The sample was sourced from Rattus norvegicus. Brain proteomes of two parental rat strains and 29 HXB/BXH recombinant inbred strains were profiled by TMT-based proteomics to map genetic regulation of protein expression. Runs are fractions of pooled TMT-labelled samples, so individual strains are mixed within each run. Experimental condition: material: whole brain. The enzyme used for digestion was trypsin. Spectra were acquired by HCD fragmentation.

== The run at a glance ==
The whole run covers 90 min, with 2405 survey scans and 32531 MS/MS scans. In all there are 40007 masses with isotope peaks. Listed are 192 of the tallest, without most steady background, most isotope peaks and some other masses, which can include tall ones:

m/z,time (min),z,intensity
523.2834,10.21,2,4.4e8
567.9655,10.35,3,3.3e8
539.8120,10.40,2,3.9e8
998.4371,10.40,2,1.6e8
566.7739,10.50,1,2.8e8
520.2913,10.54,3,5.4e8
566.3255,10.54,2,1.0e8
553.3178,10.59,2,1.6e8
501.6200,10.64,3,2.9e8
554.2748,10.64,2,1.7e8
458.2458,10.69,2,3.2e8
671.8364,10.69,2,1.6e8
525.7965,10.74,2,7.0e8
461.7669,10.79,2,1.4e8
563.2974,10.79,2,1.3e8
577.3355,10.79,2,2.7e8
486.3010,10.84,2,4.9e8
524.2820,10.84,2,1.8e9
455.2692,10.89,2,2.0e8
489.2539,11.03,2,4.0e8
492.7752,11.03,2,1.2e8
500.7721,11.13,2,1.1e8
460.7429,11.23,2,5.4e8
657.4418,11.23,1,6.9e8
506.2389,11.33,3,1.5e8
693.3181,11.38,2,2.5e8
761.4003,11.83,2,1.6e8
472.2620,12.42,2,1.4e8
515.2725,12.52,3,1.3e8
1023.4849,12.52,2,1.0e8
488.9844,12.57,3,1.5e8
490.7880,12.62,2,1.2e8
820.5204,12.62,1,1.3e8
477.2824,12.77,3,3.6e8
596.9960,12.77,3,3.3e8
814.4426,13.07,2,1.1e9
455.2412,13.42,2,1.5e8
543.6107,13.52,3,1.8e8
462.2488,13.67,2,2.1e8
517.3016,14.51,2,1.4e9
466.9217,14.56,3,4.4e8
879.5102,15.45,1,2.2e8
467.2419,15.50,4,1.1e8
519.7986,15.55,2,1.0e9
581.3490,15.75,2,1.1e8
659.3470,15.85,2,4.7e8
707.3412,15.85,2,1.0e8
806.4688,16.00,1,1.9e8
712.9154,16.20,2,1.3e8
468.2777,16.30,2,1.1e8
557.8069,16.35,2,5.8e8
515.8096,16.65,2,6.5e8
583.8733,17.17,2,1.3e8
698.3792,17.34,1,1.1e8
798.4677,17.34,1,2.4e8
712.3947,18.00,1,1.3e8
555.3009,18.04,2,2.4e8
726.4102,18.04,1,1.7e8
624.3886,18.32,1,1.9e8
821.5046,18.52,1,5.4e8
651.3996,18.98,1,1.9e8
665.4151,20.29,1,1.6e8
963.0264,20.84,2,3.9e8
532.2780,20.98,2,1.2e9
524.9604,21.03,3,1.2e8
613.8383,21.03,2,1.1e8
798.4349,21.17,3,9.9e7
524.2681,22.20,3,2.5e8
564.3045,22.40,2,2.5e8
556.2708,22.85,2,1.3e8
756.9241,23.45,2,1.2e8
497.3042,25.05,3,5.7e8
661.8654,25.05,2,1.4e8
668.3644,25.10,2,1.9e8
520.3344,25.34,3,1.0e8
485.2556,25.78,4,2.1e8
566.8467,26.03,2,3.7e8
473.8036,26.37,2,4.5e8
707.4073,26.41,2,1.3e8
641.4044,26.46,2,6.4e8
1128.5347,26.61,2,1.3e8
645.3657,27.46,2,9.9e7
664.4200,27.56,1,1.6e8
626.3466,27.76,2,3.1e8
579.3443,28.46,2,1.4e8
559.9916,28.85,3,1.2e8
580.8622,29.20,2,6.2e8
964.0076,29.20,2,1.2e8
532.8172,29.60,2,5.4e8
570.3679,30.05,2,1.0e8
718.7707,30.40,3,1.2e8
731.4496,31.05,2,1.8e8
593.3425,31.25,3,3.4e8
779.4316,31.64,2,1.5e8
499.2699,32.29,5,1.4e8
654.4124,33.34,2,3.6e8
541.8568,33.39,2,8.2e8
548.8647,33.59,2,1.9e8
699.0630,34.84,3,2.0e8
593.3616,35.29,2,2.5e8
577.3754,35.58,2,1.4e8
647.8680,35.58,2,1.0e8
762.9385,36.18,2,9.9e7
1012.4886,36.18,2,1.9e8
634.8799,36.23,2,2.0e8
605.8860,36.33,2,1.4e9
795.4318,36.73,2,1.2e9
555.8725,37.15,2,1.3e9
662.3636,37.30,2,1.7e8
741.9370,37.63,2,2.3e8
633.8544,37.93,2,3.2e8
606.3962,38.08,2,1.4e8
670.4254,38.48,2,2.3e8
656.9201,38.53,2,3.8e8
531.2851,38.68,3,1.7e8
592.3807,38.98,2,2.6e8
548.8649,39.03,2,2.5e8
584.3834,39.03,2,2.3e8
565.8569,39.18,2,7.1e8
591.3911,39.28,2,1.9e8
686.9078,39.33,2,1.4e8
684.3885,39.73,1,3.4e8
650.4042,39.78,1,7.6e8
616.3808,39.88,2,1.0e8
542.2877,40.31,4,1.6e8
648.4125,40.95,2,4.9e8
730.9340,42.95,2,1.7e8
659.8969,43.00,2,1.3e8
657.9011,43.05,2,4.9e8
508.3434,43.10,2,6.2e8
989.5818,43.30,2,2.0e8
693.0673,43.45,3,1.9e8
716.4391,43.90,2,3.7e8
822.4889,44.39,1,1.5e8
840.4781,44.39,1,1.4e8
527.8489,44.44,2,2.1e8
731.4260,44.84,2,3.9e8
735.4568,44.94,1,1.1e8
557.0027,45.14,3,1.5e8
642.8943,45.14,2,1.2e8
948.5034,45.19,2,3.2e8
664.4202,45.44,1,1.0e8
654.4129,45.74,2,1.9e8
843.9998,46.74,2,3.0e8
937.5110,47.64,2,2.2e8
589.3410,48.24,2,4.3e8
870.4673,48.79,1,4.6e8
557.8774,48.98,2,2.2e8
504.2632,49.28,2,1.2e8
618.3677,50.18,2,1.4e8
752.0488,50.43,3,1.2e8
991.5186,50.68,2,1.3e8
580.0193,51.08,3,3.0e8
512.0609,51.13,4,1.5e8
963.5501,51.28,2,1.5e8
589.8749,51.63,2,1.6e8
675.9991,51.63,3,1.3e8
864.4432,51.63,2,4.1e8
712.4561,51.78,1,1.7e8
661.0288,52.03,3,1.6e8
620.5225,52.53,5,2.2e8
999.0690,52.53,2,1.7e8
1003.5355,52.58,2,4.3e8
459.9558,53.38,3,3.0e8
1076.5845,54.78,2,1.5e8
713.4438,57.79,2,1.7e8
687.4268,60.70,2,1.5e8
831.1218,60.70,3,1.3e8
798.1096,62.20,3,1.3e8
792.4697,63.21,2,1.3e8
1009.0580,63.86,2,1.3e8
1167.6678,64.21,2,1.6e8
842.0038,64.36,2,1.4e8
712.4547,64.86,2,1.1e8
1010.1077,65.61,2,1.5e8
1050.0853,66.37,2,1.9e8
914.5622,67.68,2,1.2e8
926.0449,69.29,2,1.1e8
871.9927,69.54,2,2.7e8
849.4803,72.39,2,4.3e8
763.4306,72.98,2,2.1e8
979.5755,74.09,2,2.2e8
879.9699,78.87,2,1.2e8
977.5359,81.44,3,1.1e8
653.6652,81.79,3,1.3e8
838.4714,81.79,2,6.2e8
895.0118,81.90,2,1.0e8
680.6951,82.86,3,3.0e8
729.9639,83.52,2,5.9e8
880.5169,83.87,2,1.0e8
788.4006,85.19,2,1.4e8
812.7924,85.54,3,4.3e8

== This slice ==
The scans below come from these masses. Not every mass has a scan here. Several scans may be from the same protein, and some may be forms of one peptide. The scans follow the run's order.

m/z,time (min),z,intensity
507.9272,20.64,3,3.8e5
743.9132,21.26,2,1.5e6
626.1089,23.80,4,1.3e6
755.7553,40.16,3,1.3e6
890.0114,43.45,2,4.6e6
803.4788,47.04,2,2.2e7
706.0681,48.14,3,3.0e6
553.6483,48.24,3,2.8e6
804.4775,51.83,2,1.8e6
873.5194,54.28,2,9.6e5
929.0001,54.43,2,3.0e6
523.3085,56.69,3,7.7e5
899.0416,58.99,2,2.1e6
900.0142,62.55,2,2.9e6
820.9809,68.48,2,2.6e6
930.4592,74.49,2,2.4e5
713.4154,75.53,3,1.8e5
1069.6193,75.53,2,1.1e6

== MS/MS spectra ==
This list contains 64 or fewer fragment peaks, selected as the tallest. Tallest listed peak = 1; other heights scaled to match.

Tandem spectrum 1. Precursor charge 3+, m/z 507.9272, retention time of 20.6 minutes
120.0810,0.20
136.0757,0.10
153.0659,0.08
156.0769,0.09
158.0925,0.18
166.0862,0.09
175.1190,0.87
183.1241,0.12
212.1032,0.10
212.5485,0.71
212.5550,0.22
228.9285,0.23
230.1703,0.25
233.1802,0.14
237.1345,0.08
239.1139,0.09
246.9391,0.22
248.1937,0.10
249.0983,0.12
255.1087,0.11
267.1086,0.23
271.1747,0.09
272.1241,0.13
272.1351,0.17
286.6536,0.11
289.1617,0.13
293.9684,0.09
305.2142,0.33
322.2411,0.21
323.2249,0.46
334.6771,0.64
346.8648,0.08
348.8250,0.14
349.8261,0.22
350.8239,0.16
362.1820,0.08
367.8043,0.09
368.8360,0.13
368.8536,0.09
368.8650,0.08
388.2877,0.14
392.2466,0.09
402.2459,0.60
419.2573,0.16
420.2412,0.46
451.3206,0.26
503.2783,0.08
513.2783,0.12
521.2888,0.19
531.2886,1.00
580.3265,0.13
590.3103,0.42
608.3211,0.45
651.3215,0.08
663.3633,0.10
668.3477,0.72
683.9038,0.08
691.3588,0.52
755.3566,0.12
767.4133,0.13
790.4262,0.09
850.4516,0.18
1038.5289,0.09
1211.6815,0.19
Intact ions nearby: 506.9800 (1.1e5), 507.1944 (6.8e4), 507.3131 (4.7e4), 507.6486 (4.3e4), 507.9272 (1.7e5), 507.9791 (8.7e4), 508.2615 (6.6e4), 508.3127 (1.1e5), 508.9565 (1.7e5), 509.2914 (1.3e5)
Candidate peptides:
- [TMTpro]-DTSM[Oxidation]VHELNR (0.99)
From: Sec61, alpha subunit 2 (S. cerevisiae) (Predicted) (Sec61a2_predicted, A6JLY0)
Peak labels:
- y1-NH3, 158.09
- y1, 175.12
- internal VH, 237.13
- internal HE-CO, 239.11
- internal HE-H2O, 249.10
- internal HE, 267.11
- y2-NH3, 272.14
- y2, 289.16
- whole tag, 305.21
- y5++, 334.68
- a1, 392.25
- y3, 402.25
- b1, 420.24
- b2-H2O, 503.28
- y4-H2O, 513.28
- b2, 521.29
- y4, 531.29
- a3, 580.33
- b3-H2O, 590.31
- b3, 608.32
- y5-NH3, 651.32
- y5, 668.35
- b4-CH4SO, 691.36
- b4, 755.36
- y6, 767.41
- b5-CH4SO, 790.43
- y7-CH4SO, 850.45
- y9-CH4SO, 1038.53

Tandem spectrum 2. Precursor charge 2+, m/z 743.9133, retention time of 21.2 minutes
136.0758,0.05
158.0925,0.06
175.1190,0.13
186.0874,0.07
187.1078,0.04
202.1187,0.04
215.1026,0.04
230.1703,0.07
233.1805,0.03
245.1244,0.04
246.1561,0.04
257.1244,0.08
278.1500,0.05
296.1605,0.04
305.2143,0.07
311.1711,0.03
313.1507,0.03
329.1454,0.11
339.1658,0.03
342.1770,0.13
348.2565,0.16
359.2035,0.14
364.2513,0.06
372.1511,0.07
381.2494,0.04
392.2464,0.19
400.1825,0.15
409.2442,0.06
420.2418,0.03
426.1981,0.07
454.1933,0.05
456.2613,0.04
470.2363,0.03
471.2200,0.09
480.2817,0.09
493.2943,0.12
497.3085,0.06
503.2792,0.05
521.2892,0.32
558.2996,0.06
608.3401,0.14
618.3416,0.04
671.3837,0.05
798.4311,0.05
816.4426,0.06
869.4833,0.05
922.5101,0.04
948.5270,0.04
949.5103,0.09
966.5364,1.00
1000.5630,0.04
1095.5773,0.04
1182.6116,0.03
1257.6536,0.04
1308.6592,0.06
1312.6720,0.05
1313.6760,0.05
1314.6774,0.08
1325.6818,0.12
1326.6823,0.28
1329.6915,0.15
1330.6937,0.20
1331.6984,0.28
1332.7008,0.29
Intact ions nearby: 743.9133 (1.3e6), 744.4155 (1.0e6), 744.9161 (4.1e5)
Candidate peptides:
- [TMTpro]-SEPPTLAQPSR (0.99)
From: STE20-like serine/threonine-protein kinase (Slk, O08815)
Peak labels:
- y1-NH3, 158.09
- y1, 175.12
- y2-NH3, 245.12
- internal PPT-H2O, 278.15
- internal PPT, 296.16
- whole tag, 305.21
- internal QPS, 313.15
- y3-NH3, 342.18
- y3, 359.20
- a1, 364.25
- b1, 392.25
- internal PPTL, 409.24
- y4-NH3, 470.24
- internal PPTLA, 480.28
- a2, 493.29
- b2-H2O, 503.28
- b2, 521.29
- y5, 558.30
- internal PPTLAQ, 608.34
- b3, 618.34
- y6, 671.38
- b5-H2O, 798.43
- b5, 816.44
- y8, 869.48
- y9-H2O, 948.53
- y9-NH3, 949.51
- y9, 966.54
- b7, 1000.56
- y10, 1095.58

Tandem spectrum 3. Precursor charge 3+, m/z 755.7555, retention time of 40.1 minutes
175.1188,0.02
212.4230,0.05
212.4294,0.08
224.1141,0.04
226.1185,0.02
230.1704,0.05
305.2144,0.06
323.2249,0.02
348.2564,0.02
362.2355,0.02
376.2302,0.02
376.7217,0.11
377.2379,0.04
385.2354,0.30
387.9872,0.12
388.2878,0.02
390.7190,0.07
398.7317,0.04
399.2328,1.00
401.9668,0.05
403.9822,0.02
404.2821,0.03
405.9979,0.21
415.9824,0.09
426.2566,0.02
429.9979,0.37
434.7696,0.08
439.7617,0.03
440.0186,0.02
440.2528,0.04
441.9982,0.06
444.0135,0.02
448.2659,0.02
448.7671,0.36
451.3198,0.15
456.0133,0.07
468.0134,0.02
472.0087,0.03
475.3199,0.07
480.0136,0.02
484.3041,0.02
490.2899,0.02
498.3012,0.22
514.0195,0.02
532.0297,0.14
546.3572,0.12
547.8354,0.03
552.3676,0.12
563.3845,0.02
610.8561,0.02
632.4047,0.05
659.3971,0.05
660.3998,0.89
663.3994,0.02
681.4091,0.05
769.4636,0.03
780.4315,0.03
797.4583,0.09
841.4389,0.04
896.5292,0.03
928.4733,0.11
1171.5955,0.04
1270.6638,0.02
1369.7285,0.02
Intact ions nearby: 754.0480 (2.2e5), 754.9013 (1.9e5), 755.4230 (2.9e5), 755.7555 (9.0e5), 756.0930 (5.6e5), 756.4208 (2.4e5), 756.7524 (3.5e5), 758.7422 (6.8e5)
Candidate peptides:
- [TMTpro]-GLANHVVVGSVSC[Carbamidomethyl]ETK[TMTpro] (0.99)
From: Rho family-interacting cell polarization regulator 1 (Ripor1, Q4FZU8)
Peak labels:
- whole tag, 305.21
- b1, 362.24
- b5-NH3++, 390.72
- b5++, 399.23
- b6-H2O++, 439.76
- b6-NH3++, 440.25
- b6++, 448.77
- y1, 451.32
- b2, 475.32
- b7++, 498.30
- b3, 546.36
- b8++, 547.84
- y2, 552.37
- b10-H2O++, 610.86
- a4, 632.40
- b4, 660.40
- y3-H2O, 663.40
- y3, 681.41
- a5, 769.46
- b5-NH3, 780.43
- b5, 797.46
- y4, 841.44
- b6, 896.53
- y5, 928.47
- y8, 1171.60
- y9, 1270.66
- y10, 1369.73

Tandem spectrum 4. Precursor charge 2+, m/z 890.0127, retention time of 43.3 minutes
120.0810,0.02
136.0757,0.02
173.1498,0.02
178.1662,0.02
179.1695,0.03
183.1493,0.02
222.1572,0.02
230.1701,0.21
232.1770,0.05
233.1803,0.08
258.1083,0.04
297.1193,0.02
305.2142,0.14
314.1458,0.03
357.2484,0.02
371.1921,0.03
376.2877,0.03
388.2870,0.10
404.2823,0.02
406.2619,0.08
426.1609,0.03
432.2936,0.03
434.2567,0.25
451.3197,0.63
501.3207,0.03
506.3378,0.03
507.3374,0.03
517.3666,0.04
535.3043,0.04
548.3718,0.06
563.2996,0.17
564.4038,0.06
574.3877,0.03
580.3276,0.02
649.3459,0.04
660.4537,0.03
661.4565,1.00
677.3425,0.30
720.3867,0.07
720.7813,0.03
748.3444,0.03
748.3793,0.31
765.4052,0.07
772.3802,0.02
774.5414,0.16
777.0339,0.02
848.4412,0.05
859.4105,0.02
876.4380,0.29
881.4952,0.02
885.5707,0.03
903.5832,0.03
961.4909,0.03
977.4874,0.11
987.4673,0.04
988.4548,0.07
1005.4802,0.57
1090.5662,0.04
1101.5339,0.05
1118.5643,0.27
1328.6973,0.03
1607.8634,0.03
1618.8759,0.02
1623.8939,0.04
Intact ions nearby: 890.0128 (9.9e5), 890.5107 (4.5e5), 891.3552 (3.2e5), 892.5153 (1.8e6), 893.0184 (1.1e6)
Candidate peptides:
- [TMTpro]-EENAQELPIK[TMTpro] (0.99)
From: a variant or close relative of STE20-like serine/threonine-protein kinase (Slk, O08815)
Peak labels:
- internal QE, 258.11
- whole tag, 305.21
- internal NAQ, 314.15
- internal QEL, 371.19
- a1, 406.26
- b1, 434.26
- y1, 451.32
- a2, 535.30
- b2, 563.30
- y2, 564.40
- a3, 649.35
- y3, 661.46
- b3, 677.34
- a4, 720.39
- b4, 748.38
- y4, 774.54
- a5, 848.44
- b5-NH3, 859.41
- b5, 876.44
- precursor-NH3++, 881.50
- y5-H2O, 885.57
- y5, 903.58
- a6, 977.49
- b6-H2O, 987.47
- b6-NH3, 988.45
- b6, 1005.48
- a7, 1090.57
- b7-NH3, 1101.53
- b7, 1118.56
- b9, 1328.70

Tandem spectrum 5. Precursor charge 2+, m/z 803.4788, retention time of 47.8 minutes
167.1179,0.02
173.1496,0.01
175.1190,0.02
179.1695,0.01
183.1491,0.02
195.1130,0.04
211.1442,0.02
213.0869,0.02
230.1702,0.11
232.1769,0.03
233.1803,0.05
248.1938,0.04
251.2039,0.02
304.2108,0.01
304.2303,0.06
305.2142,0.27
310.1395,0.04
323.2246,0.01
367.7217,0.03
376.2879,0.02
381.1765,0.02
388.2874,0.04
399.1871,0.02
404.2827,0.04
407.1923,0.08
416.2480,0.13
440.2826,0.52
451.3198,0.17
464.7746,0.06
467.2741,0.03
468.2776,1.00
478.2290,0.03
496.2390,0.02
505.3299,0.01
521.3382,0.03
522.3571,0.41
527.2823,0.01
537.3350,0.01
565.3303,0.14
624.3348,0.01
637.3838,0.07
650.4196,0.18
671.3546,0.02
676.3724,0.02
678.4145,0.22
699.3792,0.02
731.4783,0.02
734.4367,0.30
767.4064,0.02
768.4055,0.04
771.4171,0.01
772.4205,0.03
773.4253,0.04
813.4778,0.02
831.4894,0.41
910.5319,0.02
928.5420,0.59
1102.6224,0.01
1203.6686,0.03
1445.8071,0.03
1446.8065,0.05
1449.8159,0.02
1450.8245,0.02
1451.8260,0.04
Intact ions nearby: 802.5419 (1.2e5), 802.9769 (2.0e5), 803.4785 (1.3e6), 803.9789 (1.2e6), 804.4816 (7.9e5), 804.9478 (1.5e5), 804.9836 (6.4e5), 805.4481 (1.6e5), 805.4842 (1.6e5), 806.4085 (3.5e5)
Candidate peptides:
- [TMTpro]-YPIPPPDAK[TMTpro] (0.99)
From: Dual specificity mitogen-activated protein kinase kinase 2 (Map2k2, P36506) (or a close relative)
Peak labels:
- internal PP-CO, 167.12
- internal PI-CO, 183.15
- internal PP, 195.11
- internal PI, 211.14
- internal PD, 213.09
- whole tag, 305.21
- internal PPD, 310.14
- y4++, 367.72
- internal PPDA, 381.18
- internal PPPD, 407.19
- y5++, 416.25
- a1, 440.28
- y1, 451.32
- y6++, 464.77
- b1, 468.28
- internal PPPDA, 478.23
- y2-NH3, 505.33
- y2, 522.36
- a2, 537.34
- b2, 565.33
- y3, 637.38
- a3, 650.42
- b3, 678.41
- y4, 734.44
- y5-H2O, 813.48
- y5, 831.49
- y6-H2O, 910.53
- y6, 928.54

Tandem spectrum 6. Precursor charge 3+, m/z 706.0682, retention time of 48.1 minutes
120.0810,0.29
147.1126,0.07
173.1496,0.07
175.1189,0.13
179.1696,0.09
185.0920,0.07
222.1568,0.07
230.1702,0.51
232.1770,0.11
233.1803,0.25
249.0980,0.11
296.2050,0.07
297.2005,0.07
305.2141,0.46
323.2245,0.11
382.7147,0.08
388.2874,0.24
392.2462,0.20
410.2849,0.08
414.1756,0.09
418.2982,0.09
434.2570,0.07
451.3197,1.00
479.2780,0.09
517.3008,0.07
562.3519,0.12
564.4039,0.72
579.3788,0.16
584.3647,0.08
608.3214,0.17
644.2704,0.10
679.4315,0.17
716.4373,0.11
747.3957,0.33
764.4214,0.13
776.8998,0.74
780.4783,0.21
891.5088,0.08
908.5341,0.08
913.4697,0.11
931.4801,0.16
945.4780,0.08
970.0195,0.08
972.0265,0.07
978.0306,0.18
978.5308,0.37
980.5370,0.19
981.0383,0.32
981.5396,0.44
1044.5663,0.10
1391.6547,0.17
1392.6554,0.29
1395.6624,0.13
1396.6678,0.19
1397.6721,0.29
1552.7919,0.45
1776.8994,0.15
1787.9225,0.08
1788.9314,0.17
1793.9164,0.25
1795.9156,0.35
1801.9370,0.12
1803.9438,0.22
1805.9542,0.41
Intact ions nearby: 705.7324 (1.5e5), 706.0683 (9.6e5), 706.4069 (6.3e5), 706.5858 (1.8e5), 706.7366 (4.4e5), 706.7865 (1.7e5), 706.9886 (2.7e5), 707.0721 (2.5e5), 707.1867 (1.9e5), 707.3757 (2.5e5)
Candidate peptides:
- [TMTpro]-SSERPSLFQTDLK[TMTpro] (0.99)
From: Kinase D-interacting substrate of 220 kDa (Kidins220, Q9EQG6)
Peak labels:
- immonium F, 120.08
- whole tag, 305.21
- b4++, 382.71
- b1, 392.25
- y1, 451.32
- b2, 479.28
- y2, 564.40
- b3, 608.32
- y3, 679.43
- b4-NH3, 747.40
- b4, 764.42
- b11++, 776.90
- y4, 780.48
- y5-NH3, 891.51
- y5, 908.53
- b6-NH3, 931.48
- b7-NH3, 1044.57
- b11, 1552.79

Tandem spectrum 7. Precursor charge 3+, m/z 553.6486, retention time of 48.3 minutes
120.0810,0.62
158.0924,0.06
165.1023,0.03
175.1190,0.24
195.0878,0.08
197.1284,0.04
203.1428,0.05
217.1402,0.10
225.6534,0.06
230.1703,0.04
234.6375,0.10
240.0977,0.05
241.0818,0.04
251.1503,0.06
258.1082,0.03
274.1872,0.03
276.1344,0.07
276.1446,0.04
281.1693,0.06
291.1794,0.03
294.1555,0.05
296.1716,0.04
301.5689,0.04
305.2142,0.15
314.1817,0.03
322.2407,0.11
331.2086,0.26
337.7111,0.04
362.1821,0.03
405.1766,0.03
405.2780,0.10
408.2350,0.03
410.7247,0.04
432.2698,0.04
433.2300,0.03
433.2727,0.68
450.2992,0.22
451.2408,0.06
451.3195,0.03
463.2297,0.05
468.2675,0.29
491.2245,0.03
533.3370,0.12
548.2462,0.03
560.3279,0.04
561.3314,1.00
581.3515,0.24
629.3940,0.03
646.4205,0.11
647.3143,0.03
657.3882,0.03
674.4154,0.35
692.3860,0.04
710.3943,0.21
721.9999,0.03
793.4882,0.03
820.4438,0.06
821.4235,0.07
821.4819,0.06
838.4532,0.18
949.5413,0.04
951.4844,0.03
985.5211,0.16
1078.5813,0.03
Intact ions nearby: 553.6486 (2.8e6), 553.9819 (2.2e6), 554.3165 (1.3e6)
Candidate peptides:
- [TMTpro]-QQLFQELHGVR (0.99)
From: Chaperone Ric-8A (Ric8a, Q80ZG1)
Peak labels:
- immonium F, 120.08
- y1-NH3, 158.09
- y1, 175.12
- internal HG, 195.09
- y4++, 234.64
- internal QE-H2O, 240.10
- internal LH, 251.15
- internal QE, 258.11
- y2, 274.19
- internal FQ, 276.13
- y5++, 291.18
- internal HGV, 294.16
- whole tag, 305.21
- y3-NH3, 314.18
- y3, 331.21
- internal FQE, 405.18
- a1, 405.28
- y7-H2O++, 410.72
- b1, 433.27
- y4-NH3, 451.24
- y4, 468.27
- a2, 533.34
- b2, 561.33
- y5, 581.35
- a3, 646.42
- b3-NH3, 657.39
- b3, 674.42
- y6-H2O, 692.39
- y6, 710.39
- a4, 793.49
- y7-H2O, 820.44
- y7-NH3, 821.42
- b4, 821.48
- y7, 838.45
- b5, 949.54
- y8, 985.52
- b6, 1078.58

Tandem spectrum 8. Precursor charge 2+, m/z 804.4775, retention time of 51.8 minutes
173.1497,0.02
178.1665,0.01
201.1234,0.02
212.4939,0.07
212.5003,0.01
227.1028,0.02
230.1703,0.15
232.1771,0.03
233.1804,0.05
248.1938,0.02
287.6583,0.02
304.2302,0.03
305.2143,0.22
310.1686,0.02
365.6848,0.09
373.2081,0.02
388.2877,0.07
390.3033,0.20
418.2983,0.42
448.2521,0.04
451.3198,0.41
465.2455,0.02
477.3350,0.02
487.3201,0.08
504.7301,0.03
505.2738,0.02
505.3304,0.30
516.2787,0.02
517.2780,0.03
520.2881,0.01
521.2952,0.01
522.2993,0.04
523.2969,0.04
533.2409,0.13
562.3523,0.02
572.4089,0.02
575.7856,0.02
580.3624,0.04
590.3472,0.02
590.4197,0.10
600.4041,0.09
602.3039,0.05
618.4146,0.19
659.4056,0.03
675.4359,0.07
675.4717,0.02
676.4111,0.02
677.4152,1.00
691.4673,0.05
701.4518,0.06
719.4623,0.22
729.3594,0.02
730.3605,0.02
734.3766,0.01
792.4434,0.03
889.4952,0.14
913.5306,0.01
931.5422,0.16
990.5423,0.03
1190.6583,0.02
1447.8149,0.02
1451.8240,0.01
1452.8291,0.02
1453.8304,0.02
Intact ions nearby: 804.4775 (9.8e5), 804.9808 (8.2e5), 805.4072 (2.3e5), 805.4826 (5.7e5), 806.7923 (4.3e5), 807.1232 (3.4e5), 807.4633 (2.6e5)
Candidate peptides:
- [TMTpro]-LSLTPDPEK[TMTpro] (0.99)
From: peptidylprolyl isomerase (Fkbp15, A0A8I6A7U0)
Peak labels:
- internal SL, 201.12
- internal PE, 227.10
- whole tag, 305.21
- a1, 390.30
- b1, 418.30
- y1, 451.32
- a2, 477.34
- b2-H2O, 487.32
- b2, 505.33
- y2-H2O, 562.35
- y2, 580.36
- a3, 590.42
- b3-H2O, 600.40
- b3, 618.41
- y3-H2O, 659.41
- y3, 677.42
- a4, 691.47
- b4-H2O, 701.45
- b4, 719.46
- y4, 792.44
- y5, 889.50
- b6-H2O, 913.53
- b6, 931.54
- y6, 990.54
- y8, 1190.66

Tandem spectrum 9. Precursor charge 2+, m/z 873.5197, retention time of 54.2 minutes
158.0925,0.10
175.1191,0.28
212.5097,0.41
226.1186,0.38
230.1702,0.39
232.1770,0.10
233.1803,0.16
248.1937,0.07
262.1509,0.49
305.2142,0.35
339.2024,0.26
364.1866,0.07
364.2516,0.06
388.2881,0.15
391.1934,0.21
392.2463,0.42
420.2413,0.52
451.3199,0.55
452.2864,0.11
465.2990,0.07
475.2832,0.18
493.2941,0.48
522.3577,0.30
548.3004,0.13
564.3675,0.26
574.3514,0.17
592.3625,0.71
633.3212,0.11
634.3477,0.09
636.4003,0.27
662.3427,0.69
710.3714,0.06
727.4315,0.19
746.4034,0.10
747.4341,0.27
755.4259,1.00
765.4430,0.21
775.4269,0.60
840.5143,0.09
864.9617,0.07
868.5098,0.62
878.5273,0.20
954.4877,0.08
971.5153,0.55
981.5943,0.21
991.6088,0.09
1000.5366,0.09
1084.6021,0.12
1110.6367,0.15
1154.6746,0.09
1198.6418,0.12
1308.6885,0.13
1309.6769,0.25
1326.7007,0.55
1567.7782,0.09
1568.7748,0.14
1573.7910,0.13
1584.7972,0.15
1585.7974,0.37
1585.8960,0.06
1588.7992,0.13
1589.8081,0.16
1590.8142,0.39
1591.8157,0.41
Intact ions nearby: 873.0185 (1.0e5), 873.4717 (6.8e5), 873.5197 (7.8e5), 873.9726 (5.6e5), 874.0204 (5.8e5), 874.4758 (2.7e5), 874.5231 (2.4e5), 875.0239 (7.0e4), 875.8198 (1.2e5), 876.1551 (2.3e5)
Candidate peptides:
- [TMTpro]-STVYIIENAK[TMTpro] (0.99)
From: Phospholipid-transporting ATPase (Atp11c, D3ZFC5)
Peak labels:
- whole tag, 305.21
- internal TVY, 364.19
- a1, 364.25
- b1, 392.25
- y1, 451.32
- a2, 465.30
- b2-H2O, 475.28
- b2, 493.29
- y2, 522.36
- a3, 564.37
- b3-H2O, 574.35
- b3, 592.36
- y3, 636.40
- a4, 727.43
- y4-H2O, 747.43
- b4, 755.43
- y4, 765.44
- a5, 840.51
- b5, 868.51
- y5, 878.53
- b6, 981.59
- y6, 991.61
- b7, 1110.64
- y7, 1154.67
Apparently also in the isolation window: [TMTpro]-DQNLPQILEESR, 2+, precursor 873.47. Ions: y1 175.12, y2 262.15, y3 391.19, b2 548.30, y5 633.32, b3 662.34, y6 746.40, b4 775.43, y8 971.52, b6 1000.54, y9 1084.60, y10 1198.64, y11 1326.70

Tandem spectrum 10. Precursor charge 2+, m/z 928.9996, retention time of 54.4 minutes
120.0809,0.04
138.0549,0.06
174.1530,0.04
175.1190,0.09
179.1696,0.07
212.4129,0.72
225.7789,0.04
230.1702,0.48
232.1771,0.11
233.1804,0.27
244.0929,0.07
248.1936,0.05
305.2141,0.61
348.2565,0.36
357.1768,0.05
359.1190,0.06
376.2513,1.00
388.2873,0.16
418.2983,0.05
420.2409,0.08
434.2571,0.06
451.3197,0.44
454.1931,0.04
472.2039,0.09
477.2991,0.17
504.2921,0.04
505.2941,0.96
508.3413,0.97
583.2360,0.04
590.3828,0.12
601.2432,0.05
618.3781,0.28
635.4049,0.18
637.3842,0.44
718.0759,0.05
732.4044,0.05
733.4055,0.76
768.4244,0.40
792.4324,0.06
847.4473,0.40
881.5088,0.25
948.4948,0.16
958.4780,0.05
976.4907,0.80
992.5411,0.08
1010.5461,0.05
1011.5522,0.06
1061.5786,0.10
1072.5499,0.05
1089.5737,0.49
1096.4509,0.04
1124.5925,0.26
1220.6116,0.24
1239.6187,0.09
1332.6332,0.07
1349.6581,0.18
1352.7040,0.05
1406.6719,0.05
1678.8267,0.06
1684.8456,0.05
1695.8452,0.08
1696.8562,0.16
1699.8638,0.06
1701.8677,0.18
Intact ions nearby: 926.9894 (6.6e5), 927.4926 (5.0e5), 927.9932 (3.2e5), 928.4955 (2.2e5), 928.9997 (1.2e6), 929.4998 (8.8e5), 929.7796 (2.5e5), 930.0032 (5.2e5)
Candidate peptides:
- [TMTpro]-AELDNELMEGK[TMTpro] (0.99)
From: Serine/threonine-protein kinase PRP4 homolog (Prp4k, Q5RKH1)
Peak labels:
- internal NE, 244.09
- whole tag, 305.21
- a1, 348.26
- internal NEL, 357.18
- internal DNE, 359.12
- b1, 376.25
- y1, 451.32
- internal ELDN, 472.20
- a2, 477.30
- b2, 505.29
- y2, 508.34
- a3, 590.38
- b3, 618.38
- y3, 637.38
- b4, 733.41
- y4, 768.42
- b5, 847.45
- y5, 881.51
- a6, 948.49
- b6-H2O, 958.48
- b6, 976.49
- y6-H2O, 992.54
- y6, 1010.55
- a7, 1061.58
- b7-NH3, 1072.55
- b7, 1089.57
- y7, 1124.59
- b8, 1220.61
- y8, 1239.62
- b9-NH3, 1332.63
- b9, 1349.66
- y9, 1352.70
- b10, 1406.67

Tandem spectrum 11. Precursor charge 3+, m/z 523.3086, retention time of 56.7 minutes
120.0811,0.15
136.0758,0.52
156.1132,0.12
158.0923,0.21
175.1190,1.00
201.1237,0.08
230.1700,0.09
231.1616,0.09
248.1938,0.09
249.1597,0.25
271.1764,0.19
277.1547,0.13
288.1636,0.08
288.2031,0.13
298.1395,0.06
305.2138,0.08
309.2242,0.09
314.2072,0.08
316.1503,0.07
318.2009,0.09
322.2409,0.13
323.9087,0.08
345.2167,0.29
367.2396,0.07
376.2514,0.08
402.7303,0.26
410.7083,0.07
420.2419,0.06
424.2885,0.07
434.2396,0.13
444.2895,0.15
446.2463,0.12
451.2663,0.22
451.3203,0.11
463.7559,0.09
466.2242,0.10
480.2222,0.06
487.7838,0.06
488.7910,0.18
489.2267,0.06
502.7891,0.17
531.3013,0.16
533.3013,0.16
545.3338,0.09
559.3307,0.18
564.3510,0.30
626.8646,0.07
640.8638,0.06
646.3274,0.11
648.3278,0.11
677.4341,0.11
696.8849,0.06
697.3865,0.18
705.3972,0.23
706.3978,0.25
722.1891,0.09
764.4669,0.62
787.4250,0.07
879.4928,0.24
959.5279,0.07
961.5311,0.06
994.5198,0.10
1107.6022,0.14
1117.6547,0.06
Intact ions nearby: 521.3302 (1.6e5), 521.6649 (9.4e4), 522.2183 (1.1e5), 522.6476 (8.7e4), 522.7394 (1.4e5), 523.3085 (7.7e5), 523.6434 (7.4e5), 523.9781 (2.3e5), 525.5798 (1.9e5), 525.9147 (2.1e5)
Candidate peptides:
- [TMTpro]-RLDDSLLYLR (0.99)
From: Large ribosomal subunit protein bL19m (Mrpl19, A6IAH2)
Peak labels:
- immonium Y, 136.08
- y1-NH3, 158.09
- y1, 175.12
- internal SL, 201.12
- b1++, 231.16
- internal LY-CO, 249.16
- y2-NH3, 271.18
- internal LY, 277.15
- y2, 288.20
- internal DSL-H2O, 298.14
- whole tag, 305.21
- internal SLL, 314.21
- internal DSL, 316.15
- b3++, 345.22
- b4++, 402.73
- y3-NH3, 434.24
- b5++, 446.25
- y3, 451.27
- b6++, 502.79
- b7++, 559.33
- y4, 564.35
- b8++, 640.86
- y5, 677.43
- y6, 764.47
- b4-NH3, 787.43
- y7, 879.49
- y8, 994.52
- y9, 1107.60
- b7, 1117.65

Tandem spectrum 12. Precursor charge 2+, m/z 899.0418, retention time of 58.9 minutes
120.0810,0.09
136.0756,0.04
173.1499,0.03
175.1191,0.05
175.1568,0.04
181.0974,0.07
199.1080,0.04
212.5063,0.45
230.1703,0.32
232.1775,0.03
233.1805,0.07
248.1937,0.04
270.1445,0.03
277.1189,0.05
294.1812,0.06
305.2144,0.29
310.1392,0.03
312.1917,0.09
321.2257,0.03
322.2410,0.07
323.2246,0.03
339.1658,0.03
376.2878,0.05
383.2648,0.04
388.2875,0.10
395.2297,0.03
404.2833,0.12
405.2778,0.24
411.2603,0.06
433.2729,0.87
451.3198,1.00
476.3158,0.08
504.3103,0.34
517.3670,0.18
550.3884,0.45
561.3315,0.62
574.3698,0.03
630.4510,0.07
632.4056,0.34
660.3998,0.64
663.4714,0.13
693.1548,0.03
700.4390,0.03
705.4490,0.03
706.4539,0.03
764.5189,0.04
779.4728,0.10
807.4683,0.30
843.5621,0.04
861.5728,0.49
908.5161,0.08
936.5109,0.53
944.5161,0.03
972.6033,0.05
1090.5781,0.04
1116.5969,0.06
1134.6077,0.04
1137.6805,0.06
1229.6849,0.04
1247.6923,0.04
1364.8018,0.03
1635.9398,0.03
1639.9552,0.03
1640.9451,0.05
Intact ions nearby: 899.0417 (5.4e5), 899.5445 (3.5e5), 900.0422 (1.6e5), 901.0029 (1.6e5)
Candidate peptides:
- [TMTpro]-QAGVFEPTIVK[TMTpro] (0.99)
From: T-complex protein 1 subunit alpha (Tcp1, P28480)
Peak labels:
- immonium F, 120.08
- internal PT-H2O, 181.10
- internal PT, 199.11
- internal FE, 277.12
- internal PTI-H2O, 294.18
- whole tag, 305.21
- internal PTI, 312.19
- a1, 405.28
- internal PTIV, 411.26
- b1, 433.27
- y1, 451.32
- a2, 476.32
- b2, 504.31
- y2, 550.39
- b3, 561.33
- a4, 632.41
- b4, 660.40
- y3, 663.47
- y4, 764.52
- a5, 779.47
- b5, 807.47
- y5-H2O, 843.56
- y5, 861.57
- a6, 908.52
- b6, 936.51
- y6-H2O, 972.60
- b8-H2O, 1116.60
- b8, 1134.61
- y7, 1137.68
- b9-H2O, 1229.68
- b9, 1247.69
- y10, 1364.80

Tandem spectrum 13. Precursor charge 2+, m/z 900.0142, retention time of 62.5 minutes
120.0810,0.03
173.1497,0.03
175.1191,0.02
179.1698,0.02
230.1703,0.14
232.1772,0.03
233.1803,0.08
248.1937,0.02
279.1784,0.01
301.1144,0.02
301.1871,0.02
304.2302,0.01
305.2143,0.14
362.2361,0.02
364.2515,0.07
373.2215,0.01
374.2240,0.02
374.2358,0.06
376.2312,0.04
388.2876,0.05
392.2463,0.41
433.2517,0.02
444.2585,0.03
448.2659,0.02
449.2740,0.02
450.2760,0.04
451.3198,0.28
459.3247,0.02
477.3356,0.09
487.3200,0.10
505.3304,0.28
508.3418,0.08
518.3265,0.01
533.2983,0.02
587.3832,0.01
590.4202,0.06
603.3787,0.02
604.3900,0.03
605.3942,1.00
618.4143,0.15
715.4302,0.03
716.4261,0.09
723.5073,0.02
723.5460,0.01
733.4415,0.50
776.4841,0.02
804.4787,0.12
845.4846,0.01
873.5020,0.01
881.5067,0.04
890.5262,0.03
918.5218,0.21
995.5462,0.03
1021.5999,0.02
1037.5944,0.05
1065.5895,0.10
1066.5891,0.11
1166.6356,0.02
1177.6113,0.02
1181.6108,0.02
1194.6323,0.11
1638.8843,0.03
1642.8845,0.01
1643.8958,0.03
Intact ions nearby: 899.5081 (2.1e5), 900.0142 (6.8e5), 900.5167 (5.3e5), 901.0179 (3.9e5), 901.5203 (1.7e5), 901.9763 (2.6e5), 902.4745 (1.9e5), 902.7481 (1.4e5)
Candidate peptides:
- [TMTpro]-SLLDANFEPGK[TMTpro] (0.99)
From: Ubiquitin carboxyl-terminal hydrolase 47 (Usp47, A0A8I6A571)
Peak labels:
- immonium F, 120.08
- internal DAN, 301.11
- whole tag, 305.21
- a1, 364.25
- b1, 392.25
- y1, 451.32
- a2, 477.34
- b2-H2O, 487.32
- b2, 505.33
- y2, 508.34
- y3-H2O, 587.38
- a3, 590.42
- y3, 605.39
- b3, 618.41
- b4-H2O, 715.43
- y4-H2O, 716.43
- b4, 733.44
- a5, 776.48
- b5, 804.48
- y5, 881.51
- a6, 890.53
- b6, 918.52
- y6, 995.55
- a7, 1037.59
- b7, 1065.59
- y7, 1066.59
- a8, 1166.64
- b8-NH3, 1177.61
- y8, 1181.61
- b8, 1194.63

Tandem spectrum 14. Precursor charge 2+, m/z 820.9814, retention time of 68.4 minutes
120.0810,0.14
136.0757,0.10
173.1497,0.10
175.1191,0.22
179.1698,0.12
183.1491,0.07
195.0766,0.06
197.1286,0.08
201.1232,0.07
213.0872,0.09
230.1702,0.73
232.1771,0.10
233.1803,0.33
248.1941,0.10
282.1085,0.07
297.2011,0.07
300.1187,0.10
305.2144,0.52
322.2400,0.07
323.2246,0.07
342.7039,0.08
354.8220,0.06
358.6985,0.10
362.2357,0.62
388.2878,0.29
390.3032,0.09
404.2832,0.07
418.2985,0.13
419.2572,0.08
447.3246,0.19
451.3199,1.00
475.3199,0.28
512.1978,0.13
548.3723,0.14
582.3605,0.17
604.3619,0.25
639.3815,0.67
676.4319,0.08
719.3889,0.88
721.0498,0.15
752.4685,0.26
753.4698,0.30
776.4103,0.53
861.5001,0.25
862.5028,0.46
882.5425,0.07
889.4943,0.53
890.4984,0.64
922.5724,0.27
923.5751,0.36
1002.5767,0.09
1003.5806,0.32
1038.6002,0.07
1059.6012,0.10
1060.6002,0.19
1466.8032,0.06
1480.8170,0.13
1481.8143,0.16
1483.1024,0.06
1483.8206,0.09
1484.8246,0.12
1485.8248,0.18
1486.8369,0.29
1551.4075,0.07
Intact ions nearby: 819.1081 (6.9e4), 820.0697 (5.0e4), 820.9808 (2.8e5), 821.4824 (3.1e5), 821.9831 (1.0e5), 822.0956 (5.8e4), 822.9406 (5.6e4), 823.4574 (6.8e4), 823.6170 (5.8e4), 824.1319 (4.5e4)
Candidate peptides:
- [TMTpro]-GLEDGLLGMK[TMTpro] (0.99)
From: peptidylprolyl isomerase (Fkbp15, A0A8I6A7U0)
Peak labels:
- whole tag, 305.21
- b1, 362.24
- a2, 447.32
- y1, 451.32
- b2, 475.32
- y2, 582.36
- b3, 604.36
- y3, 639.38
- b4, 719.39
- y4, 752.47
- b5, 776.41
- a6, 861.50
- b6, 889.49
- y6, 922.57
- b7, 1002.58
- b8, 1059.60

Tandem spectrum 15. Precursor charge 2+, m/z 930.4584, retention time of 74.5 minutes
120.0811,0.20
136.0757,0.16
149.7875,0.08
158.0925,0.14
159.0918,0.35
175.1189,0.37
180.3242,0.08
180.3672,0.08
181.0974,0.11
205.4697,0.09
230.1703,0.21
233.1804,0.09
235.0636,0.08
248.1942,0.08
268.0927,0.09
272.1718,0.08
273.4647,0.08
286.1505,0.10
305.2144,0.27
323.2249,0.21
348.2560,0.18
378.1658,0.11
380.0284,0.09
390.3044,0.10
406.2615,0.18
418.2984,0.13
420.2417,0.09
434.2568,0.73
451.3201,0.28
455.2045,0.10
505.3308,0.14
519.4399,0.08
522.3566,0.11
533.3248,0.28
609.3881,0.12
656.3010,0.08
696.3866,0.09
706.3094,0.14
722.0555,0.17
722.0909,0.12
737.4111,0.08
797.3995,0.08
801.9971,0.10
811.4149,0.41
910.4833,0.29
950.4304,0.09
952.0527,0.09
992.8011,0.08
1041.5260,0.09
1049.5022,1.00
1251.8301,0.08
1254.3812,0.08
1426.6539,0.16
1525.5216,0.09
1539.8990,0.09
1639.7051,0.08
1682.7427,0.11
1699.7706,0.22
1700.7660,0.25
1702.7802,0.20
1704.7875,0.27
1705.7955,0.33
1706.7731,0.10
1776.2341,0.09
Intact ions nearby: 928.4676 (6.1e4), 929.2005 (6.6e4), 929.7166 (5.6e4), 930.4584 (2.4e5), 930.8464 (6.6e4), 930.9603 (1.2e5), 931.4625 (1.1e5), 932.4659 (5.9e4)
Candidate peptides:
- [TMTpro]-EVYDVMLGC[Carbamidomethyl]WQR (0.99)
From: NT-3 growth factor receptor (Ntrk3, Q03351)
Peak labels:
- immonium Y, 136.08
- y1-NH3, 158.09
- immonium W, 159.09
- y1, 175.12
- y2-NH3, 286.15
- whole tag, 305.21
- internal VYD, 378.17
- a1, 406.26
- b1, 434.26
- a2, 505.33
- b2, 533.32
- b3, 696.39
- y5, 706.31
- b4, 811.41
- b5, 910.48
- y7, 950.43
- b6, 1041.53
- y8, 1049.50
- y11, 1426.65

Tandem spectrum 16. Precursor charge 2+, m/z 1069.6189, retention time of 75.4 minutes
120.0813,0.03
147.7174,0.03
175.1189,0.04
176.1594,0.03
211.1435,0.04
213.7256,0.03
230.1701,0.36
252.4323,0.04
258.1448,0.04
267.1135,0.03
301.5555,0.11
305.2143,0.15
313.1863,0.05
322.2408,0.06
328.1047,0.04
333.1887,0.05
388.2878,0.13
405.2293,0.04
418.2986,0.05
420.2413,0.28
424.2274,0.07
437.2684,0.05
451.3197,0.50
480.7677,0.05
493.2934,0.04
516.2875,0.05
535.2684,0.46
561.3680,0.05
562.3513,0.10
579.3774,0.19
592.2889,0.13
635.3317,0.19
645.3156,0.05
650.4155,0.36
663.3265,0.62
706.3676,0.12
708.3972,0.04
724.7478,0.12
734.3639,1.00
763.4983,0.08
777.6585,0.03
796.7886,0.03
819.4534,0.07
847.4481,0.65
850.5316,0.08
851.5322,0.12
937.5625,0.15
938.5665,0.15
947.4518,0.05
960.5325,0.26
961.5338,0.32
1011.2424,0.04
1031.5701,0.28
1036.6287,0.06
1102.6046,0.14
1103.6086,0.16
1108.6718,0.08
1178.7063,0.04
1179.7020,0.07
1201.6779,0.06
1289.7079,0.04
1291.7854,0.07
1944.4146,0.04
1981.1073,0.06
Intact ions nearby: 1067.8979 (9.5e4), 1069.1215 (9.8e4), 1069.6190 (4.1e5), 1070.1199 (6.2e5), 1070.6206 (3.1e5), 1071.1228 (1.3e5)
Candidate peptides:
- [TMTpro]-DDGAAILAAVSSIAQK[TMTpro] (0.99)
From: NADH-ubiquinone oxidoreductase 75 kDa subunit, mitochondrial (Ndufs1, Q66HF1)
Peak labels:
- internal AVS, 258.14
- whole tag, 305.21
- internal IAQ, 313.19
- b1, 420.24
- y1, 451.32
- b2, 535.27
- y2-H2O, 561.37
- y2-NH3, 562.35
- y2, 579.38
- b3, 592.29
- a4, 635.33
- b4-H2O, 645.32
- y3, 650.42
- b4, 663.33
- a5, 706.37
- b5, 734.36
- y4, 763.50
- a6, 819.45
- b6, 847.45
- y5, 850.53
- y6, 937.56
- y6 isotope, 938.57
- b7, 960.53
- b7 isotope, 961.53
- b8, 1031.57
- y7, 1036.63
- b9, 1102.60
- b9 isotope, 1103.61
- y9, 1178.71
- b10, 1201.68
- y10, 1291.79

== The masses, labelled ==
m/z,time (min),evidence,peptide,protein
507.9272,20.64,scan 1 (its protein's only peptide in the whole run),[TMTpro]-DTSM[Oxidation]VHELNR,"Sec61, alpha subunit 2 (S. cerevisiae) (Predicted) (A6JLY0) (rests on one peptide)"
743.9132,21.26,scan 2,[TMTpro]-SEPPTLAQPSR,Slk
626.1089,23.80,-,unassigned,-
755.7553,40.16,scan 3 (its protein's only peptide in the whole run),[TMTpro]-GLANHVVVGSVSC[Carbamidomethyl]ETK[TMTpro],Ripor1 (rests on one peptide)
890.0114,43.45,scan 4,[TMTpro]-EENAQELPIK[TMTpro],a variant or close relative of Slk
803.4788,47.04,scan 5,[TMTpro]-YPIPPPDAK[TMTpro],Map2k2 (or a close relative)
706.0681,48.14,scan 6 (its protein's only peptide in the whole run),[TMTpro]-SSERPSLFQTDLK[TMTpro],Kidins220 (rests on one peptide)
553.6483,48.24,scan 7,[TMTpro]-QQLFQELHGVR,Ric8a
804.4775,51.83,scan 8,[TMTpro]-LSLTPDPEK[TMTpro],Fkbp15
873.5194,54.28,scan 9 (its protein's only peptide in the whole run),[TMTpro]-STVYIIENAK[TMTpro],Atp11c (rests on one peptide)
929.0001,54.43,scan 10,[TMTpro]-AELDNELMEGK[TMTpro],Prp4k
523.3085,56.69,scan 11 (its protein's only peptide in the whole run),[TMTpro]-RLDDSLLYLR,Mrpl19 (rests on one peptide)
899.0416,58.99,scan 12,[TMTpro]-QAGVFEPTIVK[TMTpro],Tcp1
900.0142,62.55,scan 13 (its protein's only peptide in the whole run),[TMTpro]-SLLDANFEPGK[TMTpro],Usp47 (rests on one peptide)
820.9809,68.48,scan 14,[TMTpro]-GLEDGLLGMK[TMTpro],Fkbp15
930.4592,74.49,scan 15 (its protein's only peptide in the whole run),[TMTpro]-EVYDVMLGC[Carbamidomethyl]WQR,Ntrk3 (rests on one peptide)
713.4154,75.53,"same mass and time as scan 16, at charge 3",[TMTpro]-DDGAAILAAVSSIAQK[TMTpro],Ndufs1
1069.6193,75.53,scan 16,[TMTpro]-DDGAAILAAVSSIAQK[TMTpro],Ndufs1

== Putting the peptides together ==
- Scans 2 and 4: 2 peptides of STE20-like serine/threonine-protein kinase (Slk, O08815) or of its close relatives.
- Scans 8 and 14: 2 peptides of peptidylprolyl isomerase (Fkbp15, A0A8I6A7U0). These scans cover residues 240-249 and 1093-1101 of its 1215 residues.